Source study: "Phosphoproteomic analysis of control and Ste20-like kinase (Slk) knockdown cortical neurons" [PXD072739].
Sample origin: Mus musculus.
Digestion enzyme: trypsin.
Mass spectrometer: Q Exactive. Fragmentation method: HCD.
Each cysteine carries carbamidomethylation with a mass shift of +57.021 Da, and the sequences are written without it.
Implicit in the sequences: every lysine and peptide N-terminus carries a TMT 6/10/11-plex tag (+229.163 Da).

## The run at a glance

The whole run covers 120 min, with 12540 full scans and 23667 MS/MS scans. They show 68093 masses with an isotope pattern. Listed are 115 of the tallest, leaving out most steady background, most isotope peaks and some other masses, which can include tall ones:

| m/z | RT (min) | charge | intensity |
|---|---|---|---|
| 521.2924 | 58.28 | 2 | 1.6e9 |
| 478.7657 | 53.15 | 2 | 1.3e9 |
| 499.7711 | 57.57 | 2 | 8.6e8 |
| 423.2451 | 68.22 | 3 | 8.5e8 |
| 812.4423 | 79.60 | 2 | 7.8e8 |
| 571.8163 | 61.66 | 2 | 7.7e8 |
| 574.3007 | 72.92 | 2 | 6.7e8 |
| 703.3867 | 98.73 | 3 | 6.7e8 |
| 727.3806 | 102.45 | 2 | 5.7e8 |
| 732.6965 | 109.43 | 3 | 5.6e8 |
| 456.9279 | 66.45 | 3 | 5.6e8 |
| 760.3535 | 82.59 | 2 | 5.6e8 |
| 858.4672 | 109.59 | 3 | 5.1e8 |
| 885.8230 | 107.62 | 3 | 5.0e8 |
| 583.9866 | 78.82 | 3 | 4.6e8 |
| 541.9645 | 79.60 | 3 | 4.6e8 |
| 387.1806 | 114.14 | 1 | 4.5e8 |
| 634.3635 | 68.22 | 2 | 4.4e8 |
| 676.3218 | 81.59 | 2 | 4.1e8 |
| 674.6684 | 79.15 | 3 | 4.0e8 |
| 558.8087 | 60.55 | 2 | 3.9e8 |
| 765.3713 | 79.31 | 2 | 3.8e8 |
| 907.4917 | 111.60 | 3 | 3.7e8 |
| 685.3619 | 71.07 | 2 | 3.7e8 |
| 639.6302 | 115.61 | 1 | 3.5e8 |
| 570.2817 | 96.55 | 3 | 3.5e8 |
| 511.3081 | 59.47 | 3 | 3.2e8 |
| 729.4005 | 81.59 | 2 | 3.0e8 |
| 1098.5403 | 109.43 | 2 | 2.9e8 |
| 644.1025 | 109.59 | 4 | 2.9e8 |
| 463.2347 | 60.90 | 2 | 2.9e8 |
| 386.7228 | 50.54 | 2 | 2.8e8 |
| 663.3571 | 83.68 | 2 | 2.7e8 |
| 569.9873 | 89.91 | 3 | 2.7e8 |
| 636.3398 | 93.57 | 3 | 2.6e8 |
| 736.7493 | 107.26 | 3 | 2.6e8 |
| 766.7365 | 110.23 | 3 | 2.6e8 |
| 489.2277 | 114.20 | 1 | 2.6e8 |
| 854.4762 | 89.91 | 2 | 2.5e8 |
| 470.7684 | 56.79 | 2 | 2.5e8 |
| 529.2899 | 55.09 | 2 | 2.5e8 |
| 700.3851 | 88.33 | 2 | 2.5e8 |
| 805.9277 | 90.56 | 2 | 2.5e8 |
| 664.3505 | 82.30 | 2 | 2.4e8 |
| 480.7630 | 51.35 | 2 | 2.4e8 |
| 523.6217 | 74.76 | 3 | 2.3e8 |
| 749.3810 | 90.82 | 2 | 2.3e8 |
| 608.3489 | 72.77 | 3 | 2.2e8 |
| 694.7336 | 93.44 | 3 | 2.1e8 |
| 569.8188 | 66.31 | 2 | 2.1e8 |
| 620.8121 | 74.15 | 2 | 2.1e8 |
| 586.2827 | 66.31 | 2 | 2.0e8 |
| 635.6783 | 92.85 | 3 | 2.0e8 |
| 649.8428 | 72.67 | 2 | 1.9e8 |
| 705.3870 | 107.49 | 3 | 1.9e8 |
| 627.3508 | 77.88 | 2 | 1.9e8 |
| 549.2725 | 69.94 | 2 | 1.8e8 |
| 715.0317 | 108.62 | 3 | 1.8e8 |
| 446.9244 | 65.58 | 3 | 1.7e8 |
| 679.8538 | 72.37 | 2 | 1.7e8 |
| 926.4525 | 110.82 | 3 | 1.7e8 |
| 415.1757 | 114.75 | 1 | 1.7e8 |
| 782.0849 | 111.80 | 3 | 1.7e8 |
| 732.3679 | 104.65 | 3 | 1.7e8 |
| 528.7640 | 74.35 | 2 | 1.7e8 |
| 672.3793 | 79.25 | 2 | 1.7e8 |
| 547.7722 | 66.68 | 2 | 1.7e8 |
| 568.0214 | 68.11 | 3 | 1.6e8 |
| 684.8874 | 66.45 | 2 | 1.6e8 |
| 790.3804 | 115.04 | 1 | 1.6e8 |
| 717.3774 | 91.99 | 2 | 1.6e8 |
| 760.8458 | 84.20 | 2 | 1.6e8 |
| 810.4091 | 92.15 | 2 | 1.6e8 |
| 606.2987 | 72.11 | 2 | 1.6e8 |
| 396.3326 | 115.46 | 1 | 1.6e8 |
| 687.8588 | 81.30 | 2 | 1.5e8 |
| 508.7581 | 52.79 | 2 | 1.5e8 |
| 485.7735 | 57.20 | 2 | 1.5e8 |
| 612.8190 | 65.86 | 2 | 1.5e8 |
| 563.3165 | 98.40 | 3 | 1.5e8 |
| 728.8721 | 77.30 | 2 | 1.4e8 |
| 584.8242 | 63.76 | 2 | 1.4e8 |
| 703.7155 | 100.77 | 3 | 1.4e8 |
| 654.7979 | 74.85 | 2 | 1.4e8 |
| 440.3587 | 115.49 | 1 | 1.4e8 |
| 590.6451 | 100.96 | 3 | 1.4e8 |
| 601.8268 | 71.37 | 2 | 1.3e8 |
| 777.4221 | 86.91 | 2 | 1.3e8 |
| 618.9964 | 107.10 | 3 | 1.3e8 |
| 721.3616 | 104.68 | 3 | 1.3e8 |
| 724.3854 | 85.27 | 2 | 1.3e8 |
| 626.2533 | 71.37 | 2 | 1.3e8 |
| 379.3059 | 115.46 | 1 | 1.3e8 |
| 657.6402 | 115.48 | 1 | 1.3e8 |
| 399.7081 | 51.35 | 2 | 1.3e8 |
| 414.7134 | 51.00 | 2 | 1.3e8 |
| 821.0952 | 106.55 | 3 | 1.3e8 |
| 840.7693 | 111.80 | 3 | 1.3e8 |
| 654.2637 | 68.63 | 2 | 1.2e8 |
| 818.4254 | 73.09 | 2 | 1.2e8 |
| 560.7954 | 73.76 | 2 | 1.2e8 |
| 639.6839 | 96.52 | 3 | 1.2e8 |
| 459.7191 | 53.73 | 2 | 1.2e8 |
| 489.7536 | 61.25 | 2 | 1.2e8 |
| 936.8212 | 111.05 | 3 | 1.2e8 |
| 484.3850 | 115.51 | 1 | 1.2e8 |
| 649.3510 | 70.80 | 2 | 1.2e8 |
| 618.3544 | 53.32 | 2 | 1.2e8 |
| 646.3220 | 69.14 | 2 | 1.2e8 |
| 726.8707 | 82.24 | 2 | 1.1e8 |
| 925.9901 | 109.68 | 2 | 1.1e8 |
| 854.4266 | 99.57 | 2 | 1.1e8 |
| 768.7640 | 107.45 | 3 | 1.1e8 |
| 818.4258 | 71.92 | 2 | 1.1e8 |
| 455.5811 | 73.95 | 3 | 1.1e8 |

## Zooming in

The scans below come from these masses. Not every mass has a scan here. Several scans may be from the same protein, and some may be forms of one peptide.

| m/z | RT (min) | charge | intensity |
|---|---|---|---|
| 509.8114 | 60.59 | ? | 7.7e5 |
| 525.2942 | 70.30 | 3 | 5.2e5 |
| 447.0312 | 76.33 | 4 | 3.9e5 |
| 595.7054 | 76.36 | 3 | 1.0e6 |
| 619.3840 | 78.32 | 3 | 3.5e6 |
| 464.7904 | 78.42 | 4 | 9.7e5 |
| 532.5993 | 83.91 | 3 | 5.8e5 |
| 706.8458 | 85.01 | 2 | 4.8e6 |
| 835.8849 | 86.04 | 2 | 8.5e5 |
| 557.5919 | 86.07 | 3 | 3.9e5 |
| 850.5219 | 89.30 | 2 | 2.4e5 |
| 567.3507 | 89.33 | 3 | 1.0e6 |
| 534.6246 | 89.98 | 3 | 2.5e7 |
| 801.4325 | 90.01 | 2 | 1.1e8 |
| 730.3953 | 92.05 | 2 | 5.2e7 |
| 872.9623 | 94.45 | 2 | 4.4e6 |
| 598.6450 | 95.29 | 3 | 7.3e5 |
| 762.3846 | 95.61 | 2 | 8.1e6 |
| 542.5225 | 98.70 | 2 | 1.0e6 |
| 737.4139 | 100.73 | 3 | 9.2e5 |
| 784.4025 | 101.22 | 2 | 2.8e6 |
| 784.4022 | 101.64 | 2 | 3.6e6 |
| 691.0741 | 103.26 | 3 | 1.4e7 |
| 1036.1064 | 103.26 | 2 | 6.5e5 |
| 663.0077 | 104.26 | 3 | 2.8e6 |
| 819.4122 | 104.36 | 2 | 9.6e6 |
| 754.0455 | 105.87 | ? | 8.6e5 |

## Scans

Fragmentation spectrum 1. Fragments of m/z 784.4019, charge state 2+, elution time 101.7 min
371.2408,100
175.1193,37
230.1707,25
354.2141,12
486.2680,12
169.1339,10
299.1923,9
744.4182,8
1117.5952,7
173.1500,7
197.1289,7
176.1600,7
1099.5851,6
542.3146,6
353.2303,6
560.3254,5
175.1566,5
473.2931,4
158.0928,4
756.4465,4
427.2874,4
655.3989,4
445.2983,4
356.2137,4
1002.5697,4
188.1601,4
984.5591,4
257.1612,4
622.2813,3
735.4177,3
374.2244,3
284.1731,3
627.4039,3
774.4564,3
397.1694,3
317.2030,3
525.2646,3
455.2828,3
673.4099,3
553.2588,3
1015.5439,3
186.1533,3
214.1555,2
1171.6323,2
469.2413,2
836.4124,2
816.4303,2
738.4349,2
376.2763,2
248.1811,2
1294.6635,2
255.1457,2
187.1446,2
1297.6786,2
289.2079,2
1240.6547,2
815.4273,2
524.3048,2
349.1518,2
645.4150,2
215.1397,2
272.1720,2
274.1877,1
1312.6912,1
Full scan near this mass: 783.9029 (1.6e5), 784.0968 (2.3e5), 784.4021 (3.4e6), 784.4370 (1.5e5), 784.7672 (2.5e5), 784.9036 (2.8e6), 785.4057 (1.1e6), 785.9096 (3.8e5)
Top hit: S[+79.9663]GVSITIDDPVR
Reliability: 98%
Not ruled out: none
Assigned peaks:
* 371.2408 = y(3)
* 175.1193 = y(1)
* 230.1707 = intact tag
* 354.2141 = y(3)-NH3
* 486.2680 = y(4)
* 169.1339 = internal PV-CO
* 197.1289 = internal PV
* 1099.5851 = b(9)-H3PO4
* 542.3146 = b(4)-H3PO4
* 353.2303 = y(3)-H2O
* 158.0928 = y(1)-NH3
* 756.4465 = b(6)-H3PO4
* 655.3989 = b(5)-H3PO4
* 356.2137 = b(2)-H3PO4
* 984.5591 = b(8)-H3PO4
* 257.1612 = y(2)-NH3
* 622.2813 = b(4)-H2O
* 735.4177 = p-H3PO4(2+)
* 397.1694 = b(1)
* 525.2646 = a(3)
* 455.2828 = b(3)-H3PO4
* 553.2588 = b(3)
* 1015.5439 = y(9)
* 1171.6323 = y(11)
* 469.2413 = y(4)-NH3
* 836.4124 = b(6)-H2O
* 187.1446 = internal IT-CO
* 815.4273 = y(7)
* 215.1397 = internal IT
* 274.1877 = y(2)

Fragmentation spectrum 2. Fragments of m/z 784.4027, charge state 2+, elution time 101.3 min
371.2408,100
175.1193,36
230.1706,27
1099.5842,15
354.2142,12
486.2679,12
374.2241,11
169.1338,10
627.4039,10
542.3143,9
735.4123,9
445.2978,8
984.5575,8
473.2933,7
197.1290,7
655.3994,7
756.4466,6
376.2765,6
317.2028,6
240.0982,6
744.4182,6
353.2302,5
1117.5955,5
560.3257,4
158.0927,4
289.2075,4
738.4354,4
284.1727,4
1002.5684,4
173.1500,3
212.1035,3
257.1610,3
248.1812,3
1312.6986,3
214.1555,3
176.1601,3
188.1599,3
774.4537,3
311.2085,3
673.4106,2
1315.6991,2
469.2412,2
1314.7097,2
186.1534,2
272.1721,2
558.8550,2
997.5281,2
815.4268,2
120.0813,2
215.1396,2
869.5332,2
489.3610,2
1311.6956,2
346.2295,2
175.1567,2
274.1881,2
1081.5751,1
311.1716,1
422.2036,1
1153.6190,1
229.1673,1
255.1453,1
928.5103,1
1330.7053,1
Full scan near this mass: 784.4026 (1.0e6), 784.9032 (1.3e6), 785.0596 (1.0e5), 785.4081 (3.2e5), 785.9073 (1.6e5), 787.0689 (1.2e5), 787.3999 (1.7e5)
Same precursor as scan 1 and at about the same time. A modification may sit on another residue here, which would move the fragments between the two sites. Shared peaks include scan 1's y(1), y(2), y(3), y(4) and y(7).
Top hit: SGVS[+79.9663]ITIDDPVR
Reliability: 80%
Not ruled out: SGVSIT[+79.9663]IDDPVR (15%)
The site of the modification is ambiguous.
Assigned peaks (top candidate):
* 371.2408 = y(3)
* 175.1193 = y(1)
* 230.1706 = intact tag
* 1099.5842 = b(9)-H3PO4
* 354.2142 = y(3)-NH3
* 486.2679 = y(4)
* 374.2241 = b(2)
* 169.1338 = internal PV-CO
* 542.3143 = b(4)-H3PO4
* 735.4123 = p-H3PO4(2+)
* 445.2978 = a(3)
* 984.5575 = b(8)-H3PO4
* 473.2933 = b(3)
* 197.1290 = internal PV
* 655.3994 = b(5)-H3PO4
* 756.4466 = b(6)-H3PO4
* 317.2028 = b(1)
* 353.2302 = y(3)-H2O
* 158.0927 = y(1)-NH3
* 289.2075 = a(1)
* 257.1610 = y(2)-NH3
* 469.2412 = y(4)-NH3
* 997.5281 = y(9)-H3PO4
* 815.4268 = y(7)
* 215.1396 = internal IT
* 869.5332 = b(7)-H3PO4
* 346.2295 = a(2)
* 274.1881 = y(2)
* 1153.6190 = y(11)-H3PO4
* 928.5103 = y(8)

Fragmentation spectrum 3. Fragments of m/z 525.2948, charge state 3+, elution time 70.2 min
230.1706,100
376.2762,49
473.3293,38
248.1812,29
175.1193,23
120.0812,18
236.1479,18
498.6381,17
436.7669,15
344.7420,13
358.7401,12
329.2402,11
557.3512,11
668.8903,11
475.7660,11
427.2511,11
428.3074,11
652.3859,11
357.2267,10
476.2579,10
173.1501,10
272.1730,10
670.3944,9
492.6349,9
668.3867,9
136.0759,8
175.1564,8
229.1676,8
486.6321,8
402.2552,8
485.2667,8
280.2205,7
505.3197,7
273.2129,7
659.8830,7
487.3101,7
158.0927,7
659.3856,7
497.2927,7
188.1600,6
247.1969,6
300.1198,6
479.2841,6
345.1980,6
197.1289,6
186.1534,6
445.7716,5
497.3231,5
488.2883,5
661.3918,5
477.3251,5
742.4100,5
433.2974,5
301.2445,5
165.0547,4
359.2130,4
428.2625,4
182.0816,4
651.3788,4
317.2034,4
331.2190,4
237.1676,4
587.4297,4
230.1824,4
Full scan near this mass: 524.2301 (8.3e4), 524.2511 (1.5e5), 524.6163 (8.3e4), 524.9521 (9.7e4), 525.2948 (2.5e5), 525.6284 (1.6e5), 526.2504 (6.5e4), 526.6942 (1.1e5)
Top hit: KESS[+79.9663]MPK
Reliability: 85%
Not ruled out: KES[+79.9663]SMPK (10%)
The site of the modification is ambiguous.
Assigned peaks (top candidate):
* 230.1706 = intact tag
* 376.2762 = y(1)
* 473.3293 = y(2)
* 436.7669 = b(4)-H3PO4(2+)
* 358.7401 = b(2)(2+)
* 492.6349 = p-H3PO4(3+)
* 402.2552 = b(3)(2+)
* 237.1676 = y(2)(2+)
* 587.4297 = b(1)

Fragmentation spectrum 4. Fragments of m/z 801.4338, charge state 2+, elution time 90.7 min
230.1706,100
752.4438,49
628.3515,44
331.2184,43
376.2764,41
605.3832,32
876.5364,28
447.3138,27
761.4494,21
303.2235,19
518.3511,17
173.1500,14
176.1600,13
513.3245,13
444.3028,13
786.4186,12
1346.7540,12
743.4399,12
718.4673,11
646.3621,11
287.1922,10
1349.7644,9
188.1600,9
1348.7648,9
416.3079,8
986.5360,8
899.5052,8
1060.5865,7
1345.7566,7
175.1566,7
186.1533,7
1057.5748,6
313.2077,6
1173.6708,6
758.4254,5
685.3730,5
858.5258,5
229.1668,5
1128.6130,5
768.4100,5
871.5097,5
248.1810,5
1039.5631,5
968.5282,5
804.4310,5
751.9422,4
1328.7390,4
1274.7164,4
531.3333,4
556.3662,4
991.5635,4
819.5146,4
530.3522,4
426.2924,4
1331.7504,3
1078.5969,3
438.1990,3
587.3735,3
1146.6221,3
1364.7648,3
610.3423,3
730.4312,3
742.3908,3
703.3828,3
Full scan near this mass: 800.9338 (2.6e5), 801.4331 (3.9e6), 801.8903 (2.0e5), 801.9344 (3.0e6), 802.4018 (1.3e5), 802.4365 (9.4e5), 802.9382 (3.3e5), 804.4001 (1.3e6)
Top hit: TIS[+79.9663]DGTISAAK
Reliability: 95%
Not ruled out: none
Assigned peaks:
* 230.1706 = intact tag
* 752.4438 = p-H3PO4(2+)
* 628.3515 = b(4)-H3PO4
* 331.2184 = b(1)
* 376.2764 = y(1)
* 605.3832 = y(4)
* 876.5364 = y(7)
* 447.3138 = y(2)
* 303.2235 = a(1)
* 518.3511 = y(3)
* 513.3245 = b(3)-H3PO4
* 444.3028 = b(2)
* 786.4186 = b(6)-H3PO4
* 718.4673 = y(5)
* 416.3079 = a(2)
* 986.5360 = b(8)-H3PO4
* 899.5052 = b(7)-H3PO4
* 1060.5865 = y(9)-H3PO4
* 1057.5748 = b(9)-H3PO4
* 1173.6708 = y(10)-H3PO4
* 685.3730 = b(5)-H3PO4
* 858.5258 = y(7)-H2O
* 1128.6130 = b(10)-H3PO4
* 991.5635 = y(8)
* 819.5146 = y(6)
* 426.2924 = b(2)-H2O
* 587.3735 = y(4)-H2O

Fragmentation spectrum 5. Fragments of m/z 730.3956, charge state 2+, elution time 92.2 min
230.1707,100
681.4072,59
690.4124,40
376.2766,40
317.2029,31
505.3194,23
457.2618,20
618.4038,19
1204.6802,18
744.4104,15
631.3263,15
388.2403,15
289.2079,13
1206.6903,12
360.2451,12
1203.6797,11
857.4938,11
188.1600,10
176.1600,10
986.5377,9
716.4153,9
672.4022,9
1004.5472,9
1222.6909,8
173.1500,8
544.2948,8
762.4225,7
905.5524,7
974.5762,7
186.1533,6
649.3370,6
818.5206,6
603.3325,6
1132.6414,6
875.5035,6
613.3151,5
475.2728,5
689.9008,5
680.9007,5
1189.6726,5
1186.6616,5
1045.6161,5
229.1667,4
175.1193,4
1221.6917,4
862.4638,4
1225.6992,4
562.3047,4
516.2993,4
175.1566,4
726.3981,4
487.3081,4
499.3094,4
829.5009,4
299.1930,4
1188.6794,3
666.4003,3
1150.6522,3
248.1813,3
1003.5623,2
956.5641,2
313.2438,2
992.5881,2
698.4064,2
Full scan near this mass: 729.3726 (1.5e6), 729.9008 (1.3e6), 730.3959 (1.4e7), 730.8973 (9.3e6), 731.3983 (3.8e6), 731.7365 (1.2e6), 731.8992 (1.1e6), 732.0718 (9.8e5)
Top hit: SAS[+79.9663]SSLLEK
Reliability: 45%
Not ruled out: SASS[+79.9663]SLLEK (30%); SASSS[+79.9663]LLEK (25%)
The site of the modification is ambiguous.
Assigned peaks (top candidate):
* 230.1707 = intact tag
* 681.4072 = p-H3PO4(2+)
* 376.2766 = y(1)
* 317.2029 = b(1)
* 505.3194 = y(2)
* 457.2618 = b(3)-H3PO4
* 618.4038 = y(3)
* 744.4104 = b(6)-H3PO4
* 631.3263 = b(5)-H3PO4
* 388.2403 = b(2)
* 289.2079 = a(1)
* 360.2451 = a(2)
* 857.4938 = b(7)-H3PO4
* 986.5377 = b(8)-H3PO4
* 544.2948 = b(4)-H3PO4
* 905.5524 = y(6)
* 974.5762 = y(7)-H3PO4
* 818.5206 = y(5)
* 1045.6161 = y(8)-H3PO4
* 487.3081 = y(2)-H2O

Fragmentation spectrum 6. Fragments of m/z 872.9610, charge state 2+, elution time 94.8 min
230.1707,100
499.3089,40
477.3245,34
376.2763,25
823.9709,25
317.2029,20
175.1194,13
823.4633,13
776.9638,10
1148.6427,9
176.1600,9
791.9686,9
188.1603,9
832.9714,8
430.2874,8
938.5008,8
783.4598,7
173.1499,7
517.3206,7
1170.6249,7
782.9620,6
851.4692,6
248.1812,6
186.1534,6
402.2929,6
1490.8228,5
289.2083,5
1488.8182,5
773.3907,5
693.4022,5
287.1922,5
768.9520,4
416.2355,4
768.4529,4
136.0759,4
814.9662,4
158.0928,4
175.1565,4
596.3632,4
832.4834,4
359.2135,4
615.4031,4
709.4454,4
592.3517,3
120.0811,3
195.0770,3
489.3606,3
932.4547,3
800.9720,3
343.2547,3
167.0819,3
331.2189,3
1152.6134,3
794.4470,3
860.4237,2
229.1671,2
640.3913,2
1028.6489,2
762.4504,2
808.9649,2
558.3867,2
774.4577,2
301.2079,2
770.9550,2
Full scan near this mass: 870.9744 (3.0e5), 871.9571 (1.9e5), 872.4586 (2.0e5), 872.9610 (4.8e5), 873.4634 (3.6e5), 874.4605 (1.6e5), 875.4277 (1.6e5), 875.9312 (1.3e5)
Top hit: SLS[+79.9663]PLSGTTDTK
Reliability: 99%
Not ruled out: none
Assigned peaks:
* 230.1707 = intact tag
* 499.3089 = b(3)-H3PO4
* 477.3245 = y(2)
* 376.2763 = y(1)
* 823.9709 = p-H3PO4(2+)
* 317.2029 = b(1)
* 1148.6427 = y(9)
* 430.2874 = b(2)
* 938.5008 = y(7)
* 1170.6249 = b(10)-H3PO4
* 851.4692 = y(6)
* 402.2929 = a(2)
* 289.2083 = a(1)
* 693.4022 = y(4)
* 596.3632 = b(4)-H3PO4
* 709.4454 = b(5)-H3PO4
* 592.3517 = y(3)
* 794.4470 = y(5)

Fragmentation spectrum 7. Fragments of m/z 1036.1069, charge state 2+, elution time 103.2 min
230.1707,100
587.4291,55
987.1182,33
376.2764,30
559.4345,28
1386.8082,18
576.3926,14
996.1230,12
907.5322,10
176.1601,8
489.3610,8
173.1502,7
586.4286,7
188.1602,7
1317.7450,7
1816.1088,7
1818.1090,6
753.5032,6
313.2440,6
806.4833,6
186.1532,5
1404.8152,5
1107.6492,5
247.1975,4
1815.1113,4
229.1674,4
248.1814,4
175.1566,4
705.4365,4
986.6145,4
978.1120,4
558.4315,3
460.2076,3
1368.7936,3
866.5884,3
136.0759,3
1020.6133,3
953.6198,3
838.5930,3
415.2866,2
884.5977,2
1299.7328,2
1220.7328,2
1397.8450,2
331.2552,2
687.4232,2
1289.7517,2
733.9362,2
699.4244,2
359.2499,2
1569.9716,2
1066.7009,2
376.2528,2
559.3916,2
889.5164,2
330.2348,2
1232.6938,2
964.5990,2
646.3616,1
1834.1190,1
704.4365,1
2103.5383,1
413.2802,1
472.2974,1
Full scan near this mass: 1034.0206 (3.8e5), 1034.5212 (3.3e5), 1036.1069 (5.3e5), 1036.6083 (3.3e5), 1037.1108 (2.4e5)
Top hit: KPS[+79.9663]ISITTESLK
Reliability: 99%
Not ruled out: none
Assigned peaks:
* 230.1707 = intact tag
* 587.4291 = b(1)
* 987.1182 = p-H3PO4(2+)
* 376.2764 = y(1)
* 559.4345 = a(1)
* 1386.8082 = y(11)-H3PO4
* 576.3926 = y(3)
* 907.5322 = y(6)
* 489.3610 = y(2)
* 753.5032 = b(3)-H3PO4
* 806.4833 = y(5)
* 1107.6492 = y(8)
* 705.4365 = y(4)
* 866.5884 = b(4)-H3PO4
* 1020.6133 = y(7)
* 953.6198 = b(5)-H3PO4
* 1220.7328 = y(9)
* 1397.8450 = b(9)-H3PO4
* 687.4232 = y(4)-H2O
* 1289.7517 = y(10)-H3PO4
* 699.4244 = b(9)-H3PO4(2+)
* 359.2499 = y(1)-NH3
* 1066.7009 = b(6)-H3PO4
* 889.5164 = y(6)-H2O

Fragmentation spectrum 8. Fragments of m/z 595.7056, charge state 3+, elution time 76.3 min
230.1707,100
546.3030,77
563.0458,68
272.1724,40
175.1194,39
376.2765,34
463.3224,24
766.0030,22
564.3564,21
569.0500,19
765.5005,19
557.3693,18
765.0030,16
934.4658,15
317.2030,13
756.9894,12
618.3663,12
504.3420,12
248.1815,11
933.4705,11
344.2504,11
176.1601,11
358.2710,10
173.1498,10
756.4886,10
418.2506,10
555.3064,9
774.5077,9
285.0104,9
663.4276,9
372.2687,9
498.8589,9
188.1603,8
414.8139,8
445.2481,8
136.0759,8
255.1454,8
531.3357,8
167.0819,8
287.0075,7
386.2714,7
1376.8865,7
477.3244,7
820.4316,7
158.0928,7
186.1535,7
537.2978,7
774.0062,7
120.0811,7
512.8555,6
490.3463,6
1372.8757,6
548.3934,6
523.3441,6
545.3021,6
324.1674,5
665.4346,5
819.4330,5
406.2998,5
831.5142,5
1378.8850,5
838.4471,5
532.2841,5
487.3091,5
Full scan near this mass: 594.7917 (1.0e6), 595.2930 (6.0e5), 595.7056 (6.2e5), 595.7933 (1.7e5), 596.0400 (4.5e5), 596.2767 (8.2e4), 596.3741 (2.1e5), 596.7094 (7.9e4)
Top hit: RKIS[+79.9663]VVSTK
Reliability: 99%
Not ruled out: none
Assigned peaks:
* 230.1707 = intact tag
* 563.0458 = p-H3PO4(3+)
* 376.2765 = y(1)
* 463.3224 = b(4)-H3PO4(2+)
* 564.3564 = y(3)
* 663.4276 = y(4)
* 372.2687 = b(2)(2+)
* 386.2714 = b(1)
* 477.3244 = y(2)
* 512.8555 = b(5)-H3PO4(2+)
* 831.5142 = y(6)-H3PO4

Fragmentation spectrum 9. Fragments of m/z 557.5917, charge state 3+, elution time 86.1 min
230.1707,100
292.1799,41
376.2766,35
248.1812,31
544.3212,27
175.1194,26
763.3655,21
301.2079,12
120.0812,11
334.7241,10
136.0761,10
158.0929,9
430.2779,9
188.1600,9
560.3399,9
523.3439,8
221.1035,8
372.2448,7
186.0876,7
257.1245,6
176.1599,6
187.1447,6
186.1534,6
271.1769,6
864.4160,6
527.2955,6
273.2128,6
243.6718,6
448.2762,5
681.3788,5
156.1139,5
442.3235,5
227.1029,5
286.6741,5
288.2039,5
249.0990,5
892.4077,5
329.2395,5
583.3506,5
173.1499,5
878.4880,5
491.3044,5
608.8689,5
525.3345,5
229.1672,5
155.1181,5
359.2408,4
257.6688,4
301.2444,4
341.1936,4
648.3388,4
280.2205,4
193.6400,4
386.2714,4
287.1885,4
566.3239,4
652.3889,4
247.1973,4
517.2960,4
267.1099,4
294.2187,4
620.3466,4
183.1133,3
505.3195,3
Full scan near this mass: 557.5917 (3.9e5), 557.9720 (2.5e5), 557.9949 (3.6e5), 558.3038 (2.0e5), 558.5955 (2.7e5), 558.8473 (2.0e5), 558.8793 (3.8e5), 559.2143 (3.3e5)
Top hit: AFS[+79.9663]MDEHNAALR
Reliability: 99%
Not ruled out: none
Assigned peaks:
* 230.1707 = intact tag
* 544.3212 = y(5)
* 175.1194 = y(1)
* 763.3655 = b(5)-H3PO4
* 301.2079 = b(1)
* 120.0812 = imm F
* 158.0929 = y(1)-NH3
* 430.2779 = y(4)
* 257.1245 = internal NAA
* 271.1769 = y(2)-NH3
* 527.2955 = y(5)-NH3
* 273.2128 = a(1)
* 448.2762 = b(2)
* 681.3788 = y(6)
* 288.2039 = y(2)
* 892.4077 = b(6)-H3PO4
* 359.2408 = y(3)
* 341.1936 = y(6)(2+)
* 648.3388 = b(4)-H3PO4
* 517.2960 = b(3)-H3PO4

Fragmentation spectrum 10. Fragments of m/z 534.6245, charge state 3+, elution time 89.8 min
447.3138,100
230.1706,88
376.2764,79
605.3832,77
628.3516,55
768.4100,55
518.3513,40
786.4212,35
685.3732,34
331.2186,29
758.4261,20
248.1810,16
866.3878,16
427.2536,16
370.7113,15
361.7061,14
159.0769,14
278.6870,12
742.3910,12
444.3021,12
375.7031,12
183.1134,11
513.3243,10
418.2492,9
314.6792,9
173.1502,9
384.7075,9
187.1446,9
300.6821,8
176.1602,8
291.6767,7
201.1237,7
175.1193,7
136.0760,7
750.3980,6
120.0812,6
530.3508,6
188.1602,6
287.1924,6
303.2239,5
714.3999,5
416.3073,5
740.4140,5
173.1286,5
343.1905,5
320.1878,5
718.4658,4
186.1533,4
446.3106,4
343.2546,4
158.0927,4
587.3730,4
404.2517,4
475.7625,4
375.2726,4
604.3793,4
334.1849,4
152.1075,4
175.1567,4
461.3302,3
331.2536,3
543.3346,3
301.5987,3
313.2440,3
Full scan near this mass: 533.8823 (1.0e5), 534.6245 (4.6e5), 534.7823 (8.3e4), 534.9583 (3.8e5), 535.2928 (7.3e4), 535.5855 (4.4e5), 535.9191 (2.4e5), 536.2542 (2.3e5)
Same neutral mass as scan 4, at another charge. Recurring here: scan 4's b(1), b(2), y(1), y(2), y(3), y(4) and y(5).
Top hit: TIS[+79.9663]DGTISAAK
Reliability: 99%
Not ruled out: none
Assigned peaks:
* 447.3138 = y(2)
* 230.1706 = intact tag
* 376.2764 = y(1)
* 605.3832 = y(4)
* 628.3516 = b(4)-H3PO4
* 518.3513 = y(3)
* 786.4212 = b(6)-H3PO4
* 685.3732 = b(5)-H3PO4
* 331.2186 = b(1)
* 866.3878 = b(6)-H2O
* 159.0769 = internal GT
* 444.3021 = b(2)
* 183.1134 = internal IS-H2O
* 513.3243 = b(3)-H3PO4
* 201.1237 = internal IS
* 303.2239 = a(1)
* 416.3073 = a(2)
* 173.1286 = internal IS-CO
* 718.4658 = y(5)
* 587.3730 = y(4)-H2O

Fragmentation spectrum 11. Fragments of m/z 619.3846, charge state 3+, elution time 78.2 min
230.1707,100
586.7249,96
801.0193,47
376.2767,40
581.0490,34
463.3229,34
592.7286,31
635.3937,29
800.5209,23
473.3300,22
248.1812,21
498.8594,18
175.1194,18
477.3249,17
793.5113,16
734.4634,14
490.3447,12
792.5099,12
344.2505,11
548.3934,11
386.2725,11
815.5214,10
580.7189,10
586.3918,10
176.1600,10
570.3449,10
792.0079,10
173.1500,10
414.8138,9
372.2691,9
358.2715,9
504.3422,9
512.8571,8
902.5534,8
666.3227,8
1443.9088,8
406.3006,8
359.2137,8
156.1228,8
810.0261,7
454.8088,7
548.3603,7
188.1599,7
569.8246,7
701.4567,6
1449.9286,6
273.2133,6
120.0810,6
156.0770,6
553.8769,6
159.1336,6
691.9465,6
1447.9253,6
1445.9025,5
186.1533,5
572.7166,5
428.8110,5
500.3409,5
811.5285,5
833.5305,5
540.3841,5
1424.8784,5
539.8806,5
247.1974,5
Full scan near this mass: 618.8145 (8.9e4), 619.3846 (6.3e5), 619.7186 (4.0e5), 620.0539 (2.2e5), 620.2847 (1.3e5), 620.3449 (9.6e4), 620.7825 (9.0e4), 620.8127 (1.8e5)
Top hit: RKIS[+79.9663]VVSATK
Reliability: 99%
Not ruled out: none
Assigned peaks:
* 230.1707 = intact tag
* 586.7249 = p-H3PO4(3+)
* 376.2767 = y(1)
* 463.3229 = b(4)-H3PO4(2+)
* 635.3937 = y(4)
* 477.3249 = y(2)
* 734.4634 = y(5)
* 386.2725 = b(1)
* 815.5214 = y(6)-H2O
* 372.2691 = b(2)(2+)
* 512.8571 = b(5)-H3PO4(2+)
* 902.5534 = y(7)-H3PO4
* 548.3603 = y(3)
* 691.9465 = b(9)-H3PO4(2+)
* 428.8110 = b(3)(2+)
* 833.5305 = y(6)

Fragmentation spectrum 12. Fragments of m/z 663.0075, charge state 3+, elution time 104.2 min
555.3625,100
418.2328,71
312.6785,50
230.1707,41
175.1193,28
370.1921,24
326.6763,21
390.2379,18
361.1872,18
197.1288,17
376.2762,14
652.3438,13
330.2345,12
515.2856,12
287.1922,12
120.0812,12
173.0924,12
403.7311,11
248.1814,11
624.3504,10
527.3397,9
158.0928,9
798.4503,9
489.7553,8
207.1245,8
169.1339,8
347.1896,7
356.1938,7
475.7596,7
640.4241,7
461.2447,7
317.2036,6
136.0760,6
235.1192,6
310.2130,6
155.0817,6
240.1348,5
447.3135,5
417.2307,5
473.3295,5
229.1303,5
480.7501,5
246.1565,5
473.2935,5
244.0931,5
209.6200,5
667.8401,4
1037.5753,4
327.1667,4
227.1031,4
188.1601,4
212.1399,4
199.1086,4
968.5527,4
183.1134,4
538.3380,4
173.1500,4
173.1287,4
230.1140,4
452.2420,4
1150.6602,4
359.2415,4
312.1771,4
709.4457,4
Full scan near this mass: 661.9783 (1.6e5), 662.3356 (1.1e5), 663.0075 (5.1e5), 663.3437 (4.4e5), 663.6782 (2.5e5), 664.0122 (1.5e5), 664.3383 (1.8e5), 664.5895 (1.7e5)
Top hit: GMPHSLS[+79.9663]GLQDPVIAR
Reliability: 80%
Not ruled out: GMPHS[+79.9663]LSGLQDPVIAR (15%)
The site of the modification is ambiguous.
Assigned peaks (top candidate):
* 555.3625 = y(5)
* 418.2328 = b(2)
* 230.1707 = intact tag
* 175.1193 = y(1)
* 370.1921 = b(5)(2+)
* 326.6763 = b(4)(2+)
* 390.2379 = a(2)
* 361.1872 = b(5)-H2O(2+)
* 197.1288 = internal PV
* 652.3438 = b(4)
* 515.2856 = b(3)
* 287.1922 = b(1)
* 624.3504 = a(4)
* 158.0928 = y(1)-NH3
* 798.4503 = y(7)
* 489.7553 = b(8)-H3PO4(2+)
* 207.1245 = internal PH-CO
* 169.1339 = internal PV-CO
* 461.2447 = b(7)-H3PO4(2+)
* 235.1192 = internal PH
* 310.2130 = internal PVI
* 229.1303 = y(2)-NH3
* 246.1565 = y(2)
* 244.0931 = internal QD
* 667.8401 = b(11)-H3PO4(2+)
* 1037.5753 = y(10)-H3PO4
* 968.5527 = y(9)
* 538.3380 = y(5)-NH3
* 1150.6602 = y(11)-H3PO4
* 359.2415 = y(3)

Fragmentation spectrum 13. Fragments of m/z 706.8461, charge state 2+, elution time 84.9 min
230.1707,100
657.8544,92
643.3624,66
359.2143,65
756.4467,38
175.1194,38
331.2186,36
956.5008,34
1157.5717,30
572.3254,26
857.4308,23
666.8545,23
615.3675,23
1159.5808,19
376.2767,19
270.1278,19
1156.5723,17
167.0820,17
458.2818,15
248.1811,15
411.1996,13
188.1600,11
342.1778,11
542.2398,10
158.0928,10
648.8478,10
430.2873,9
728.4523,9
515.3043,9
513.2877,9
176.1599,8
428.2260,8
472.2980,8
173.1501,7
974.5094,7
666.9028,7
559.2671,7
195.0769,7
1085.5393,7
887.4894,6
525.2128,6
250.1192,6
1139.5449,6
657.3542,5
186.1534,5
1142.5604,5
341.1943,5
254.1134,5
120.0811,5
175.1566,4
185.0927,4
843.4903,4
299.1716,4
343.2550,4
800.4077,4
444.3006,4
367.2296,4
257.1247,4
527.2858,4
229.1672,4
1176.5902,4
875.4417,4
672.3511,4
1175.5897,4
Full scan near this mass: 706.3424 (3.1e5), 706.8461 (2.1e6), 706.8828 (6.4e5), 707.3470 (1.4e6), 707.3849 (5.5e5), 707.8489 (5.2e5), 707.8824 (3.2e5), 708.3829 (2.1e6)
Top hit: EVGGALMS[+79.9663]PSR
Reliability: 60%
Not ruled out: EVGGALMSPS[+79.9663]R (40%)
The site of the modification is ambiguous.
Assigned peaks (top candidate):
* 230.1707 = intact tag
* 657.8544 = p-H3PO4(2+)
* 643.3624 = b(5)
* 359.2143 = b(1)
* 756.4467 = b(6)
* 175.1194 = y(1)
* 331.2186 = a(1)
* 956.5008 = b(8)-H3PO4
* 572.3254 = b(4)
* 857.4308 = y(9)-H3PO4
* 615.3675 = a(5)
* 167.0820 = internal PS-H2O
* 458.2818 = b(2)
* 342.1778 = y(3)-NH3
* 158.0928 = y(1)-NH3
* 430.2873 = a(2)
* 728.4523 = a(6)
* 515.3043 = b(3)
* 428.2260 = y(4)-H3PO4
* 559.2671 = y(5)-H3PO4
* 887.4894 = b(7)
* 341.1943 = y(3)-H2O
* 185.0927 = internal PS
* 299.1716 = internal GGAL
* 800.4077 = y(8)-H3PO4
* 672.3511 = y(6)-H3PO4

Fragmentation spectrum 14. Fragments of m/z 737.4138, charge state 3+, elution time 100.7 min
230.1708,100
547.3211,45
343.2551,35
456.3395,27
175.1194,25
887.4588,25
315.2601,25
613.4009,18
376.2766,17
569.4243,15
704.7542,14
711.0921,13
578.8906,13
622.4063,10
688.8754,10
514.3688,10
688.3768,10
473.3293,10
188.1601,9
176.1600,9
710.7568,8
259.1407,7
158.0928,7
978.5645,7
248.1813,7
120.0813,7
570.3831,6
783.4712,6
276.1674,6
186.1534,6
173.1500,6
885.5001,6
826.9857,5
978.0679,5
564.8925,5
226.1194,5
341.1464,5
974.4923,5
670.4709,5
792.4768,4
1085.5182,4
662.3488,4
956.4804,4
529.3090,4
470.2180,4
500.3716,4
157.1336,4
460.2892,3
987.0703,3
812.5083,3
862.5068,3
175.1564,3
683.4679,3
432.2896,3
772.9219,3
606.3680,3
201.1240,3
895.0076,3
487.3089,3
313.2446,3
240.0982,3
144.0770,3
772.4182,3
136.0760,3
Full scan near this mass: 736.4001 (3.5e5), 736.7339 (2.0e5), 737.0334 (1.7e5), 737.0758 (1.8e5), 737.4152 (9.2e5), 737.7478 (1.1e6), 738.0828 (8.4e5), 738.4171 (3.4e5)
Top hit: ILITKES[+79.9663]PQDSAITR
Reliability: 99%
Not ruled out: none
Assigned peaks:
* 230.1708 = intact tag
* 547.3211 = y(5)
* 343.2551 = b(1)
* 456.3395 = b(2)
* 175.1194 = y(1)
* 887.4588 = y(8)
* 315.2601 = a(1)
* 613.4009 = b(7)-H3PO4(2+)
* 569.4243 = b(3)
* 704.7542 = p-H3PO4(3+)
* 578.8906 = b(6)(2+)
* 514.3688 = b(5)(2+)
* 259.1407 = y(2)-NH3
* 158.0928 = y(1)-NH3
* 570.3831 = b(6)-NH3(2+)
* 783.4712 = b(10)-H3PO4(2+)
* 276.1674 = y(2)
* 885.5001 = y(14)-H3PO4(2+)
* 826.9857 = b(11)-H3PO4(2+)
* 226.1194 = internal PQ
* 341.1464 = internal PQD
* 670.4709 = b(4)
* 1085.5182 = y(10)-H3PO4
* 662.3488 = y(6)
* 956.4804 = y(9)-H3PO4
* 529.3090 = y(5)-H2O
* 460.2892 = y(4)
* 862.5068 = b(12)-H3PO4(2+)
* 772.9219 = y(12)-H3PO4(2+) M+1
* 487.3089 = internal KE
* 772.4182 = y(12)-H3PO4(2+)

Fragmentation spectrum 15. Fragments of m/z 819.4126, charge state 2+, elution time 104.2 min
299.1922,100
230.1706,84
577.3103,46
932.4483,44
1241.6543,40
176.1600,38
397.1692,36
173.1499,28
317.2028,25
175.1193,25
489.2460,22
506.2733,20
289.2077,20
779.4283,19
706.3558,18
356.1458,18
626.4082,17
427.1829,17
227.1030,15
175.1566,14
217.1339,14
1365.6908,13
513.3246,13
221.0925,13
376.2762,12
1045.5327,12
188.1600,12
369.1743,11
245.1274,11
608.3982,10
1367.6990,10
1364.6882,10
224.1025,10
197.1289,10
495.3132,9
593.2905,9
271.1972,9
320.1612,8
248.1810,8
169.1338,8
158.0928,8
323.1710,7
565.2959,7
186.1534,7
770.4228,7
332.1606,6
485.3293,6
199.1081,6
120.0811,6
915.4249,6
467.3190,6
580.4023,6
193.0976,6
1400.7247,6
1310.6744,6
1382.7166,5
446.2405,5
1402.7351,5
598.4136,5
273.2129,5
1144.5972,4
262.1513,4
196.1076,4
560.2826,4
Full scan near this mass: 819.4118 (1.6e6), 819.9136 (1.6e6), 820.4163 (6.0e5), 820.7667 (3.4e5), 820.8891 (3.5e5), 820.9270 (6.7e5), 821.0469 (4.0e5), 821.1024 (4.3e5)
Top hit: S[+79.9663]PVLPEEAPFSR
Reliability: 99%
Not ruled out: none
Assigned peaks:
* 230.1706 = intact tag
* 577.3103 = y(5)
* 932.4483 = y(8)
* 1241.6543 = y(11)
* 397.1692 = b(1)
* 175.1193 = y(1)
* 489.2460 = y(4)-NH3
* 506.2733 = y(4)
* 706.3558 = y(6)
* 356.1458 = internal PEE
* 427.1829 = internal PEEA
* 1045.5327 = y(9)
* 369.1743 = a(1)
* 245.1274 = y(2)-NH3
* 608.3982 = b(4)-H3PO4
* 495.3132 = b(3)-H3PO4
* 593.2905 = b(3)
* 158.0928 = y(1)-NH3
* 565.2959 = a(3)
* 770.4228 = p-H3PO4(2+)
* 332.1606 = internal PFS
* 120.0811 = imm F
* 915.4249 = y(8)-NH3
* 1144.5972 = y(10)
* 262.1513 = y(2)
* 560.2826 = y(5)-NH3

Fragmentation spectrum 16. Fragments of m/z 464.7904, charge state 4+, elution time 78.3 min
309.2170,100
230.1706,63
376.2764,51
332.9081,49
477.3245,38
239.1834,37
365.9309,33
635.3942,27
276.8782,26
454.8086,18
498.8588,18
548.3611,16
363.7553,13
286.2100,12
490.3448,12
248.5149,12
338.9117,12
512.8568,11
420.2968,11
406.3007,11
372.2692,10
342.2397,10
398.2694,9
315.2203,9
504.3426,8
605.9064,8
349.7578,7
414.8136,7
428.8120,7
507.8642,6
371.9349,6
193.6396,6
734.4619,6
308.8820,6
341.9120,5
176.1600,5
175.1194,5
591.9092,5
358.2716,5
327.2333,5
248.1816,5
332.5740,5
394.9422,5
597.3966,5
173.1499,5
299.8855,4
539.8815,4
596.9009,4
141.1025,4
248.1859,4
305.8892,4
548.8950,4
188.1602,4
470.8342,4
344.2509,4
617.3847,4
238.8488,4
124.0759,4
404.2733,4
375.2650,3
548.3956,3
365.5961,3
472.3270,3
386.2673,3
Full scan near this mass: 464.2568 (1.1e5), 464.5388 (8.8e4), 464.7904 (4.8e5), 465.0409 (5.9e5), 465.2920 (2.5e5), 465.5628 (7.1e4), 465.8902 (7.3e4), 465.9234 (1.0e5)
Same neutral mass as scan 11, at another charge and at about the same time. The peaks in common include that scan's b(2)(2+), b(3)(2+), y(1), y(2), y(3), y(4) and y(5).
Top hit: RKIS[+79.9663]VVSATK
Reliability: 99%
Not ruled out: none
Assigned peaks:
* 230.1706 = intact tag
* 376.2764 = y(1)
* 477.3245 = y(2)
* 635.3942 = y(4)
* 548.3611 = y(3)
* 363.7553 = b(2)-NH3(2+)
* 286.2100 = b(3)(3+)
* 248.5149 = b(2)(3+)
* 512.8568 = b(5)-H3PO4(2+)
* 420.2968 = b(3)-NH3(2+)
* 372.2692 = b(2)(2+)
* 605.9064 = b(7)-H3PO4(2+)
* 428.8120 = b(3)(2+)
* 193.6396 = b(1)(2+)
* 734.4619 = y(5)
* 617.3847 = y(4)-H2O

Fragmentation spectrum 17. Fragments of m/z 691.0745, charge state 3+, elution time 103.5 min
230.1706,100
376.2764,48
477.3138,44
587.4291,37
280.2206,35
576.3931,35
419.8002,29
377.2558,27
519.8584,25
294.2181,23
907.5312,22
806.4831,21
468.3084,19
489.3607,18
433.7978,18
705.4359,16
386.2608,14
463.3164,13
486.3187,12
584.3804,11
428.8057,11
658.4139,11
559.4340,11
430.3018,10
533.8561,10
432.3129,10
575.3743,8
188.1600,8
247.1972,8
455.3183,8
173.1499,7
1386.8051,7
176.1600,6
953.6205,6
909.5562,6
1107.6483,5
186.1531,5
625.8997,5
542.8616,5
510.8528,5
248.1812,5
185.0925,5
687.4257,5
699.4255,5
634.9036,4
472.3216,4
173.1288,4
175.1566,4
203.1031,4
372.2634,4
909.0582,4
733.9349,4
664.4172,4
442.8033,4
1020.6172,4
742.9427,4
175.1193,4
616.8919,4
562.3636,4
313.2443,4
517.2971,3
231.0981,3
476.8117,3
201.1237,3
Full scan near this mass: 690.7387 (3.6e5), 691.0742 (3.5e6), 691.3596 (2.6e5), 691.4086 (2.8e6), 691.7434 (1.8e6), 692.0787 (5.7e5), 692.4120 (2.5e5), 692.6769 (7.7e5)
Same neutral mass as scan 7, in a different charge state and at about the same time. Shared peaks include that scan's y(1), y(2), y(3), y(4), y(5), y(6), y(7) and y(8).
Top hit: KPS[+79.9663]ISITTESLK
Reliability: 90%
Not ruled out: KPSIS[+79.9663]ITTESLK (5%)
The site of the modification is ambiguous.
Assigned peaks (top candidate):
* 230.1706 = intact tag
* 376.2764 = y(1)
* 477.3138 = b(5)-H3PO4(2+)
* 587.4291 = b(1)
* 576.3931 = y(3)
* 377.2558 = b(3)-H3PO4(2+)
* 294.2181 = b(1)(2+)
* 907.5312 = y(6)
* 806.4831 = y(5)
* 489.3607 = y(2)
* 433.7978 = b(4)-H3PO4(2+)
* 705.4359 = y(4)
* 584.3804 = b(7)-H3PO4(2+)
* 658.4139 = p-H3PO4(3+)
* 559.4340 = a(1)
* 533.8561 = b(6)-H3PO4(2+)
* 1386.8051 = y(11)-H3PO4
* 953.6205 = b(5)-H3PO4
* 1107.6483 = y(8)
* 185.0925 = internal TT-H2O
* 687.4257 = y(4)-H2O
* 699.4255 = b(9)-H3PO4(2+)
* 634.9036 = b(8)-H3PO4(2+)
* 173.1288 = internal IS-CO
* 203.1031 = internal TT
* 1020.6172 = y(7)
* 742.9427 = b(10)-H3PO4(2+)
* 517.2971 = b(5)-H2O(2+)
* 231.0981 = internal TE
* 201.1237 = internal IS

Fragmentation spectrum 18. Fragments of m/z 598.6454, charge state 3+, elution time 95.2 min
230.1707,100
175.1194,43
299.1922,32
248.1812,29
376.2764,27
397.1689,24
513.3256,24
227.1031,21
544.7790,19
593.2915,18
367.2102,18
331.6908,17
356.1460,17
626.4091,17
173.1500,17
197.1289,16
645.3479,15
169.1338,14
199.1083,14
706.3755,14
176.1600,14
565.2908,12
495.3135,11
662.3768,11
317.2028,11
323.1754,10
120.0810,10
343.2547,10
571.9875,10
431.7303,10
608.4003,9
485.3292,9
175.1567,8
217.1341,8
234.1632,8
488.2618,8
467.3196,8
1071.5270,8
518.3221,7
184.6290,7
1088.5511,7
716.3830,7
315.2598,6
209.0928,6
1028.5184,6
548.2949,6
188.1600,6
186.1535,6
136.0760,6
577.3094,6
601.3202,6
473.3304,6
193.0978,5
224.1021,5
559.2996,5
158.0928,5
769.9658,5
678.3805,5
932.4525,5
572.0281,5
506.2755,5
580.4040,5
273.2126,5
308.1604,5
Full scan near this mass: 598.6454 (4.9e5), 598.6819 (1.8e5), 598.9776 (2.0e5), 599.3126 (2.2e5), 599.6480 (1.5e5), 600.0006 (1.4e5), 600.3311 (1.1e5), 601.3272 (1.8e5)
Against scan 15, the neutral mass is about 156.10 Da heavier. Recurring here: scan 15's b(1), b(3) and y(1). Shifted by that mass: scan 15's y(4) to 662.3768 (y(5) here), y(8) to 1088.5511 (y(9) here).
Top hit: S[+79.9663]PVLPEEAPFSRR
Reliability: 99%
Not ruled out: none
Assigned peaks:
* 230.1707 = intact tag
* 175.1194 = y(1)
* 397.1689 = b(1)
* 544.7790 = y(9)(2+)
* 593.2915 = b(3)
* 367.2102 = y(6)(2+)
* 331.6908 = y(5)(2+)
* 356.1460 = internal PEE
* 645.3479 = y(5)-NH3
* 706.3755 = b(4)
* 565.2908 = a(3)
* 495.3135 = b(3)-H3PO4
* 662.3768 = y(5)
* 323.1754 = y(5)-NH3(2+)
* 120.0810 = imm F
* 431.7303 = y(7)(2+)
* 608.4003 = b(4)-H3PO4
* 488.2618 = internal PFSR
* 1071.5270 = y(9)-NH3
* 1088.5511 = y(9)
* 716.3830 = y(6)-NH3
* 548.2949 = y(4)-NH3
* 601.3202 = y(10)(2+)
* 158.0928 = y(1)-NH3
* 678.3805 = a(4)

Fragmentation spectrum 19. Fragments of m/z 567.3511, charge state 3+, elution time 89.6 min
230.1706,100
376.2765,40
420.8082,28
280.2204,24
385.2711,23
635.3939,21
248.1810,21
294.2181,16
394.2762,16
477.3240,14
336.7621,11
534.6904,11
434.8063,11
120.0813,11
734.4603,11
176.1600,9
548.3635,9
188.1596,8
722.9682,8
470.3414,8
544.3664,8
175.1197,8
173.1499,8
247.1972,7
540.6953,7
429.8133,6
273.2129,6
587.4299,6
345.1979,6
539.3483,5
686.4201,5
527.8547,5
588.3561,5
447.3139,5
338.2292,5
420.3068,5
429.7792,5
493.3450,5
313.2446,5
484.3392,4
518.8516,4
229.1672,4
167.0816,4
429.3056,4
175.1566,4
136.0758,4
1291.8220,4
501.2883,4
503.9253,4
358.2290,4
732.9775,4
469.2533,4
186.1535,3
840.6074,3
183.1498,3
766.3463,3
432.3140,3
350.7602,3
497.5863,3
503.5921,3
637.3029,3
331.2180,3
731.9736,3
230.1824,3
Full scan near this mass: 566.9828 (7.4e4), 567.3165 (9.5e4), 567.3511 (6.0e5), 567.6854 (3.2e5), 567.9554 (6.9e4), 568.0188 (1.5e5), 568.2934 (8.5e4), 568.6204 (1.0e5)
Relative to scan 11, this peptide measures about 156.10 Da lighter. The peaks in common include scan 11's y(1), y(2), y(3), y(4) and y(5). Shifted by that mass, divided by the ion's charge: scan 11's b(2)(2+) to 294.2181 (b(1)(2+) here), b(3)(2+) to 350.7602 (b(2)(2+) here).
Top hit: KIS[+79.9663]VVSATK
Reliability: 95%
Not ruled out: none
Assigned peaks:
* 230.1706 = intact tag
* 376.2765 = y(1)
* 385.2711 = b(3)-H3PO4(2+)
* 635.3939 = y(4)
* 294.2181 = b(1)(2+)
* 477.3240 = y(2)
* 534.6904 = p-H3PO4(3+)
* 434.8063 = b(4)-H3PO4(2+)
* 734.4603 = y(5)
* 548.3635 = y(3)
* 587.4299 = b(1)
* 527.8547 = b(6)-H3PO4(2+)
* 484.3392 = b(5)-H3PO4(2+)
* 350.7602 = b(2)(2+)

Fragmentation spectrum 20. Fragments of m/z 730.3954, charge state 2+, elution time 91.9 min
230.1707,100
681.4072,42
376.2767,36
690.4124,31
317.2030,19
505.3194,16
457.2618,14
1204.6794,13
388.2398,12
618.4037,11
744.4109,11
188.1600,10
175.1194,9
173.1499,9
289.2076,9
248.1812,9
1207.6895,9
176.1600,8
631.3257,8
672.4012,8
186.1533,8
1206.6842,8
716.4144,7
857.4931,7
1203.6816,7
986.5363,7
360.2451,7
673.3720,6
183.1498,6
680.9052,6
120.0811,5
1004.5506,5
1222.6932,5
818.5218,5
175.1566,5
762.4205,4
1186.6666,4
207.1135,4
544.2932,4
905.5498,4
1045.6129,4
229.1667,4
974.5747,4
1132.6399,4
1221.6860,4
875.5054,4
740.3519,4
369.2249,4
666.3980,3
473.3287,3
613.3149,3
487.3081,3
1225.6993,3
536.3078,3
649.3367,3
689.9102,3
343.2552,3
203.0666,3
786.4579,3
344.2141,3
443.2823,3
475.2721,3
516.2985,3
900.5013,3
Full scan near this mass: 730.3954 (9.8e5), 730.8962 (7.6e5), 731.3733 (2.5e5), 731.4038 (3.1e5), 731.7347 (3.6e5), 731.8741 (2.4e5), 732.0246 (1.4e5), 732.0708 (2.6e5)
Top hit: SAS[+79.9663]SSLLEK
Reliability: 55%
Not ruled out: SASS[+79.9663]SLLEK (40%)
The site of the modification is ambiguous.
Assigned peaks (top candidate):
* 230.1707 = intact tag
* 681.4072 = p-H3PO4(2+)
* 376.2767 = y(1)
* 317.2030 = b(1)
* 505.3194 = y(2)
* 457.2618 = b(3)-H3PO4
* 388.2398 = b(2)
* 618.4037 = y(3)
* 744.4109 = b(6)-H3PO4
* 289.2076 = a(1)
* 631.3257 = b(5)-H3PO4
* 857.4931 = b(7)-H3PO4
* 986.5363 = b(8)-H3PO4
* 360.2451 = a(2)
* 818.5218 = y(5)
* 544.2932 = b(4)-H3PO4
* 905.5498 = y(6)
* 1045.6129 = y(8)-H3PO4
* 974.5747 = y(7)-H3PO4
* 487.3081 = y(2)-H2O

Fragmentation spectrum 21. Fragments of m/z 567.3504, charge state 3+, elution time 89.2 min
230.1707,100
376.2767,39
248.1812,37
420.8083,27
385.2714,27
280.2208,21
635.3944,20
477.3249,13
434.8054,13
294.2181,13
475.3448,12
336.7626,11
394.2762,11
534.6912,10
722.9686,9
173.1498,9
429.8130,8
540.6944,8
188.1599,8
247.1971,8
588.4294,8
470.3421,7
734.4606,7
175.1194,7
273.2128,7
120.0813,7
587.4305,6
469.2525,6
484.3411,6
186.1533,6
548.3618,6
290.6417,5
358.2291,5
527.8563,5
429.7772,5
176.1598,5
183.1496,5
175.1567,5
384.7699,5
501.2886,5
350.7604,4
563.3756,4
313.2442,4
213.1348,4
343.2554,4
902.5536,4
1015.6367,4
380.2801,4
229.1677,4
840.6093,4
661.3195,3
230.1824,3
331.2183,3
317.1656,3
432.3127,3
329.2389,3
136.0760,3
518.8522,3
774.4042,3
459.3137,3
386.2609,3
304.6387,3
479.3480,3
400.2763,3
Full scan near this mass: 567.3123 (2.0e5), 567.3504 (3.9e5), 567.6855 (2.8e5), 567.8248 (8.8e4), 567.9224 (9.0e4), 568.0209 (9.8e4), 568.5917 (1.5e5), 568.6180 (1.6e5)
Same precursor as scan 19 and at about the same time. Shared peaks include scan 19's b(1), b(1)(2+), b(2)(2+), y(1), y(2), y(3), y(4) and y(5).
Top hit: KIS[+79.9663]VVSATK
Reliability: 99%
Not ruled out: none
Assigned peaks:
* 230.1707 = intact tag
* 376.2767 = y(1)
* 385.2714 = b(3)-H3PO4(2+)
* 635.3944 = y(4)
* 477.3249 = y(2)
* 434.8054 = b(4)-H3PO4(2+)
* 294.2181 = b(1)(2+)
* 534.6912 = p-H3PO4(3+)
* 734.4606 = y(5)
* 587.4305 = b(1)
* 484.3411 = b(5)-H3PO4(2+)
* 548.3618 = y(3)
* 527.8563 = b(6)-H3PO4(2+)
* 350.7604 = b(2)(2+)
* 563.3756 = b(7)-H3PO4(2+)
* 902.5536 = y(7)-H3PO4
* 1015.6367 = y(8)-H3PO4
* 459.3137 = y(2)-H2O

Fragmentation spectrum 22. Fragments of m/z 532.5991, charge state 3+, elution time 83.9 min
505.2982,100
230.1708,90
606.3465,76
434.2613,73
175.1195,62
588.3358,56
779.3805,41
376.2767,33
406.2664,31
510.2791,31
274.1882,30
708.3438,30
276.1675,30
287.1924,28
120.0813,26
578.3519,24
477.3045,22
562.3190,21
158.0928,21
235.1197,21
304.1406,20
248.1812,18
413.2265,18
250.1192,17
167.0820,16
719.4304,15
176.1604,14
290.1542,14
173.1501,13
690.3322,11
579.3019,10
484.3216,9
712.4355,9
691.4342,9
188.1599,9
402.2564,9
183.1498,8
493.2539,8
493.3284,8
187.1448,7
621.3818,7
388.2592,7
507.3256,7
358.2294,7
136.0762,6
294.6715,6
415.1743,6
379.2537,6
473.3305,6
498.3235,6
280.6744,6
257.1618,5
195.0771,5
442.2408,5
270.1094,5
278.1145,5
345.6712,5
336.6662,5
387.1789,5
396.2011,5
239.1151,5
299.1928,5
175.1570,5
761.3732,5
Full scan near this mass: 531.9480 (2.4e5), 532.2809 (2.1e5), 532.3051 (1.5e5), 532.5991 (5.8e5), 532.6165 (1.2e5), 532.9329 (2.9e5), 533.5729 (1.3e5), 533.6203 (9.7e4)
Top hit: GFATLAES[+79.9663]PHTR
Reliability: 99%
Not ruled out: none
Assigned peaks:
* 505.2982 = b(3)
* 230.1708 = intact tag
* 606.3465 = b(4)
* 434.2613 = b(2)
* 175.1195 = y(1)
* 588.3358 = b(4)-H2O
* 779.3805 = y(7)-H3PO4
* 406.2664 = a(2)
* 510.2791 = y(4)
* 708.3438 = y(6)-H3PO4
* 276.1675 = y(2)
* 287.1924 = b(1)
* 120.0813 = imm F
* 578.3519 = a(4)
* 477.3045 = a(3)
* 158.0928 = y(1)-NH3
* 235.1197 = internal PH
* 413.2265 = y(3)
* 719.4304 = b(5)
* 290.1542 = y(5)-H3PO4(2+)
* 579.3019 = y(5)-H3PO4
* 691.4342 = a(5)
* 493.2539 = y(4)-NH3
* 396.2011 = y(3)-NH3
* 239.1151 = internal HT

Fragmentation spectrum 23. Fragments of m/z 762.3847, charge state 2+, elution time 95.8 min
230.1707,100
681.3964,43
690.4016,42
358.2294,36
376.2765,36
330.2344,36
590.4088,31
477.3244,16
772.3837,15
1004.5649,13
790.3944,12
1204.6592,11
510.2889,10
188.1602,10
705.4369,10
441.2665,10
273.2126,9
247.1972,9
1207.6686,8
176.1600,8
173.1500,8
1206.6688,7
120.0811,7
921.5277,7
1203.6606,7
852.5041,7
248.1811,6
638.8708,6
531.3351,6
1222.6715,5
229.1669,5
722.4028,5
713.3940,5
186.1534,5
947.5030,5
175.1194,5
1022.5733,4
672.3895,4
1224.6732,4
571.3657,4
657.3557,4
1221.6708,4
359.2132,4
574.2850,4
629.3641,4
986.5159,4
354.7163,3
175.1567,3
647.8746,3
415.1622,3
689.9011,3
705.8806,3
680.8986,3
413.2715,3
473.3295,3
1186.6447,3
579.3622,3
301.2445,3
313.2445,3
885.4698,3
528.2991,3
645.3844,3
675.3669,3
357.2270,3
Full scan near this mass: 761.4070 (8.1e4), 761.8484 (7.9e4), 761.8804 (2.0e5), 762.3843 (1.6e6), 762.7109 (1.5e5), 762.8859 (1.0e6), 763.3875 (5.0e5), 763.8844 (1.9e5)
Top hit: QM[+15.9949]S[+79.9663]FDLTK
Reliability: 99%
Not ruled out: none
Assigned peaks:
* 230.1707 = intact tag
* 358.2294 = b(1)
* 376.2765 = y(1)
* 330.2344 = a(1)
* 590.4088 = y(3)
* 477.3244 = y(2)
* 705.4369 = y(4)
* 441.2665 = b(2)-CH4SO
* 120.0811 = imm F
* 921.5277 = y(6)-H3PO4
* 852.5041 = y(5)
* 713.3940 = p-H3PO4(2+)
* 574.2850 = b(3)-H3PO4

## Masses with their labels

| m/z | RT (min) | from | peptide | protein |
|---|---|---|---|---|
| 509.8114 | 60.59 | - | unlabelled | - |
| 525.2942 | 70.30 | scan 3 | KESS[+79.9663]MPK (site uncertain) | Acin1 |
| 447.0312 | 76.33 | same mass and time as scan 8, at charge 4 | RKIS[+79.9663]VVSTK | a variant or close relative of Acin1 |
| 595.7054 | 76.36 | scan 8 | RKIS[+79.9663]VVSTK | a variant or close relative of Acin1 |
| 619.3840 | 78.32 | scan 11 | RKIS[+79.9663]VVSATK | Acin1 |
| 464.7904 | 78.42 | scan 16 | RKIS[+79.9663]VVSATK | Acin1 |
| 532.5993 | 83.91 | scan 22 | GFATLAES[+79.9663]PHTR | C2cd4c |
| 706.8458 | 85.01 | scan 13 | EVGGALMS[+79.9663]PSR (site uncertain) | C2cd4c |
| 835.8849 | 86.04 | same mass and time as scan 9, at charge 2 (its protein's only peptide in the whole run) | AFS[+79.9663]MDEHNAALR | Gprc5b (rests on one peptide) |
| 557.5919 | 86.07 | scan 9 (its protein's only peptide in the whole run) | AFS[+79.9663]MDEHNAALR | Gprc5b (rests on one peptide) |
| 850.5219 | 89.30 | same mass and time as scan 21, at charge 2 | KIS[+79.9663]VVSATK | Acin1 |
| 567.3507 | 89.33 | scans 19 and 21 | KIS[+79.9663]VVSATK | Acin1 |
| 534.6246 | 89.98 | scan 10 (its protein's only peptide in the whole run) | TIS[+79.9663]DGTISAAK | Fnbp1l (rests on one peptide) |
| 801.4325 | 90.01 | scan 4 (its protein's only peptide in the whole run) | TIS[+79.9663]DGTISAAK | Fnbp1l (rests on one peptide) |
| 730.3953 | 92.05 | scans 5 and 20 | SAS[+79.9663]SSLLEK (site uncertain) | Ppp1r12c |
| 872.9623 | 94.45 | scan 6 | SLS[+79.9663]PLSGTTDTK | Acin1 |
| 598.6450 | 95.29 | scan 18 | S[+79.9663]PVLPEEAPFSRR | Ppp1r12c |
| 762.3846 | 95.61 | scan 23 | QM[+15.9949]S[+79.9663]FDLTK | Kidins220 |
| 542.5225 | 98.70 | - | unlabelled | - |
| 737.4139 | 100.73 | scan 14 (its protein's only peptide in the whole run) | ILITKES[+79.9663]PQDSAITR | Rabgap1 (rests on one peptide) |
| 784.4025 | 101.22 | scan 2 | SGVS[+79.9663]ITIDDPVR (site uncertain) | Acin1 |
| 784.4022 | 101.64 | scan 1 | S[+79.9663]GVSITIDDPVR | Acin1 |
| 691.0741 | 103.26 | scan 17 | KPS[+79.9663]ISITTESLK (site uncertain) | Acin1 |
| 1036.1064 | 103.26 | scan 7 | KPS[+79.9663]ISITTESLK | Acin1 |
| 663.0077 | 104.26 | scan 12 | GMPHSLS[+79.9663]GLQDPVIAR (site uncertain) | Kidins220 |
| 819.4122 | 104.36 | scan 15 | S[+79.9663]PVLPEEAPFSR | Ppp1r12c |
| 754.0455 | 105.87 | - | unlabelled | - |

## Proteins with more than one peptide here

- Scans 1, 2, 3, 6, 7, 8, 11, 16, 17, 19 and 21: 7 peptides of Apoptotic chromatin condensation inducer in the nucleus (Acin1, Q9JIX8) or of its close relatives.
- Scans 5, 15, 18 and 20: 3 peptides of Protein phosphatase 1 regulatory subunit 12C (Ppp1r12c, Q3UMT1). These scans cover residues 411-423 and 452-460 of its 782 residues.
- Scans 12 and 23: 2 peptides of Kinase D-interacting substrate of 220 kDa (Kidins220, E9Q9B7). These scans cover residues 916-923 and 1650-1665 of its 1793 residues.
- Scans 13 and 22: 2 peptides of C2 calcium-dependent domain-containing protein 4C (C2cd4c, Q5HZI2). These scans cover residues 146-157 and 196-206 of its 419 residues.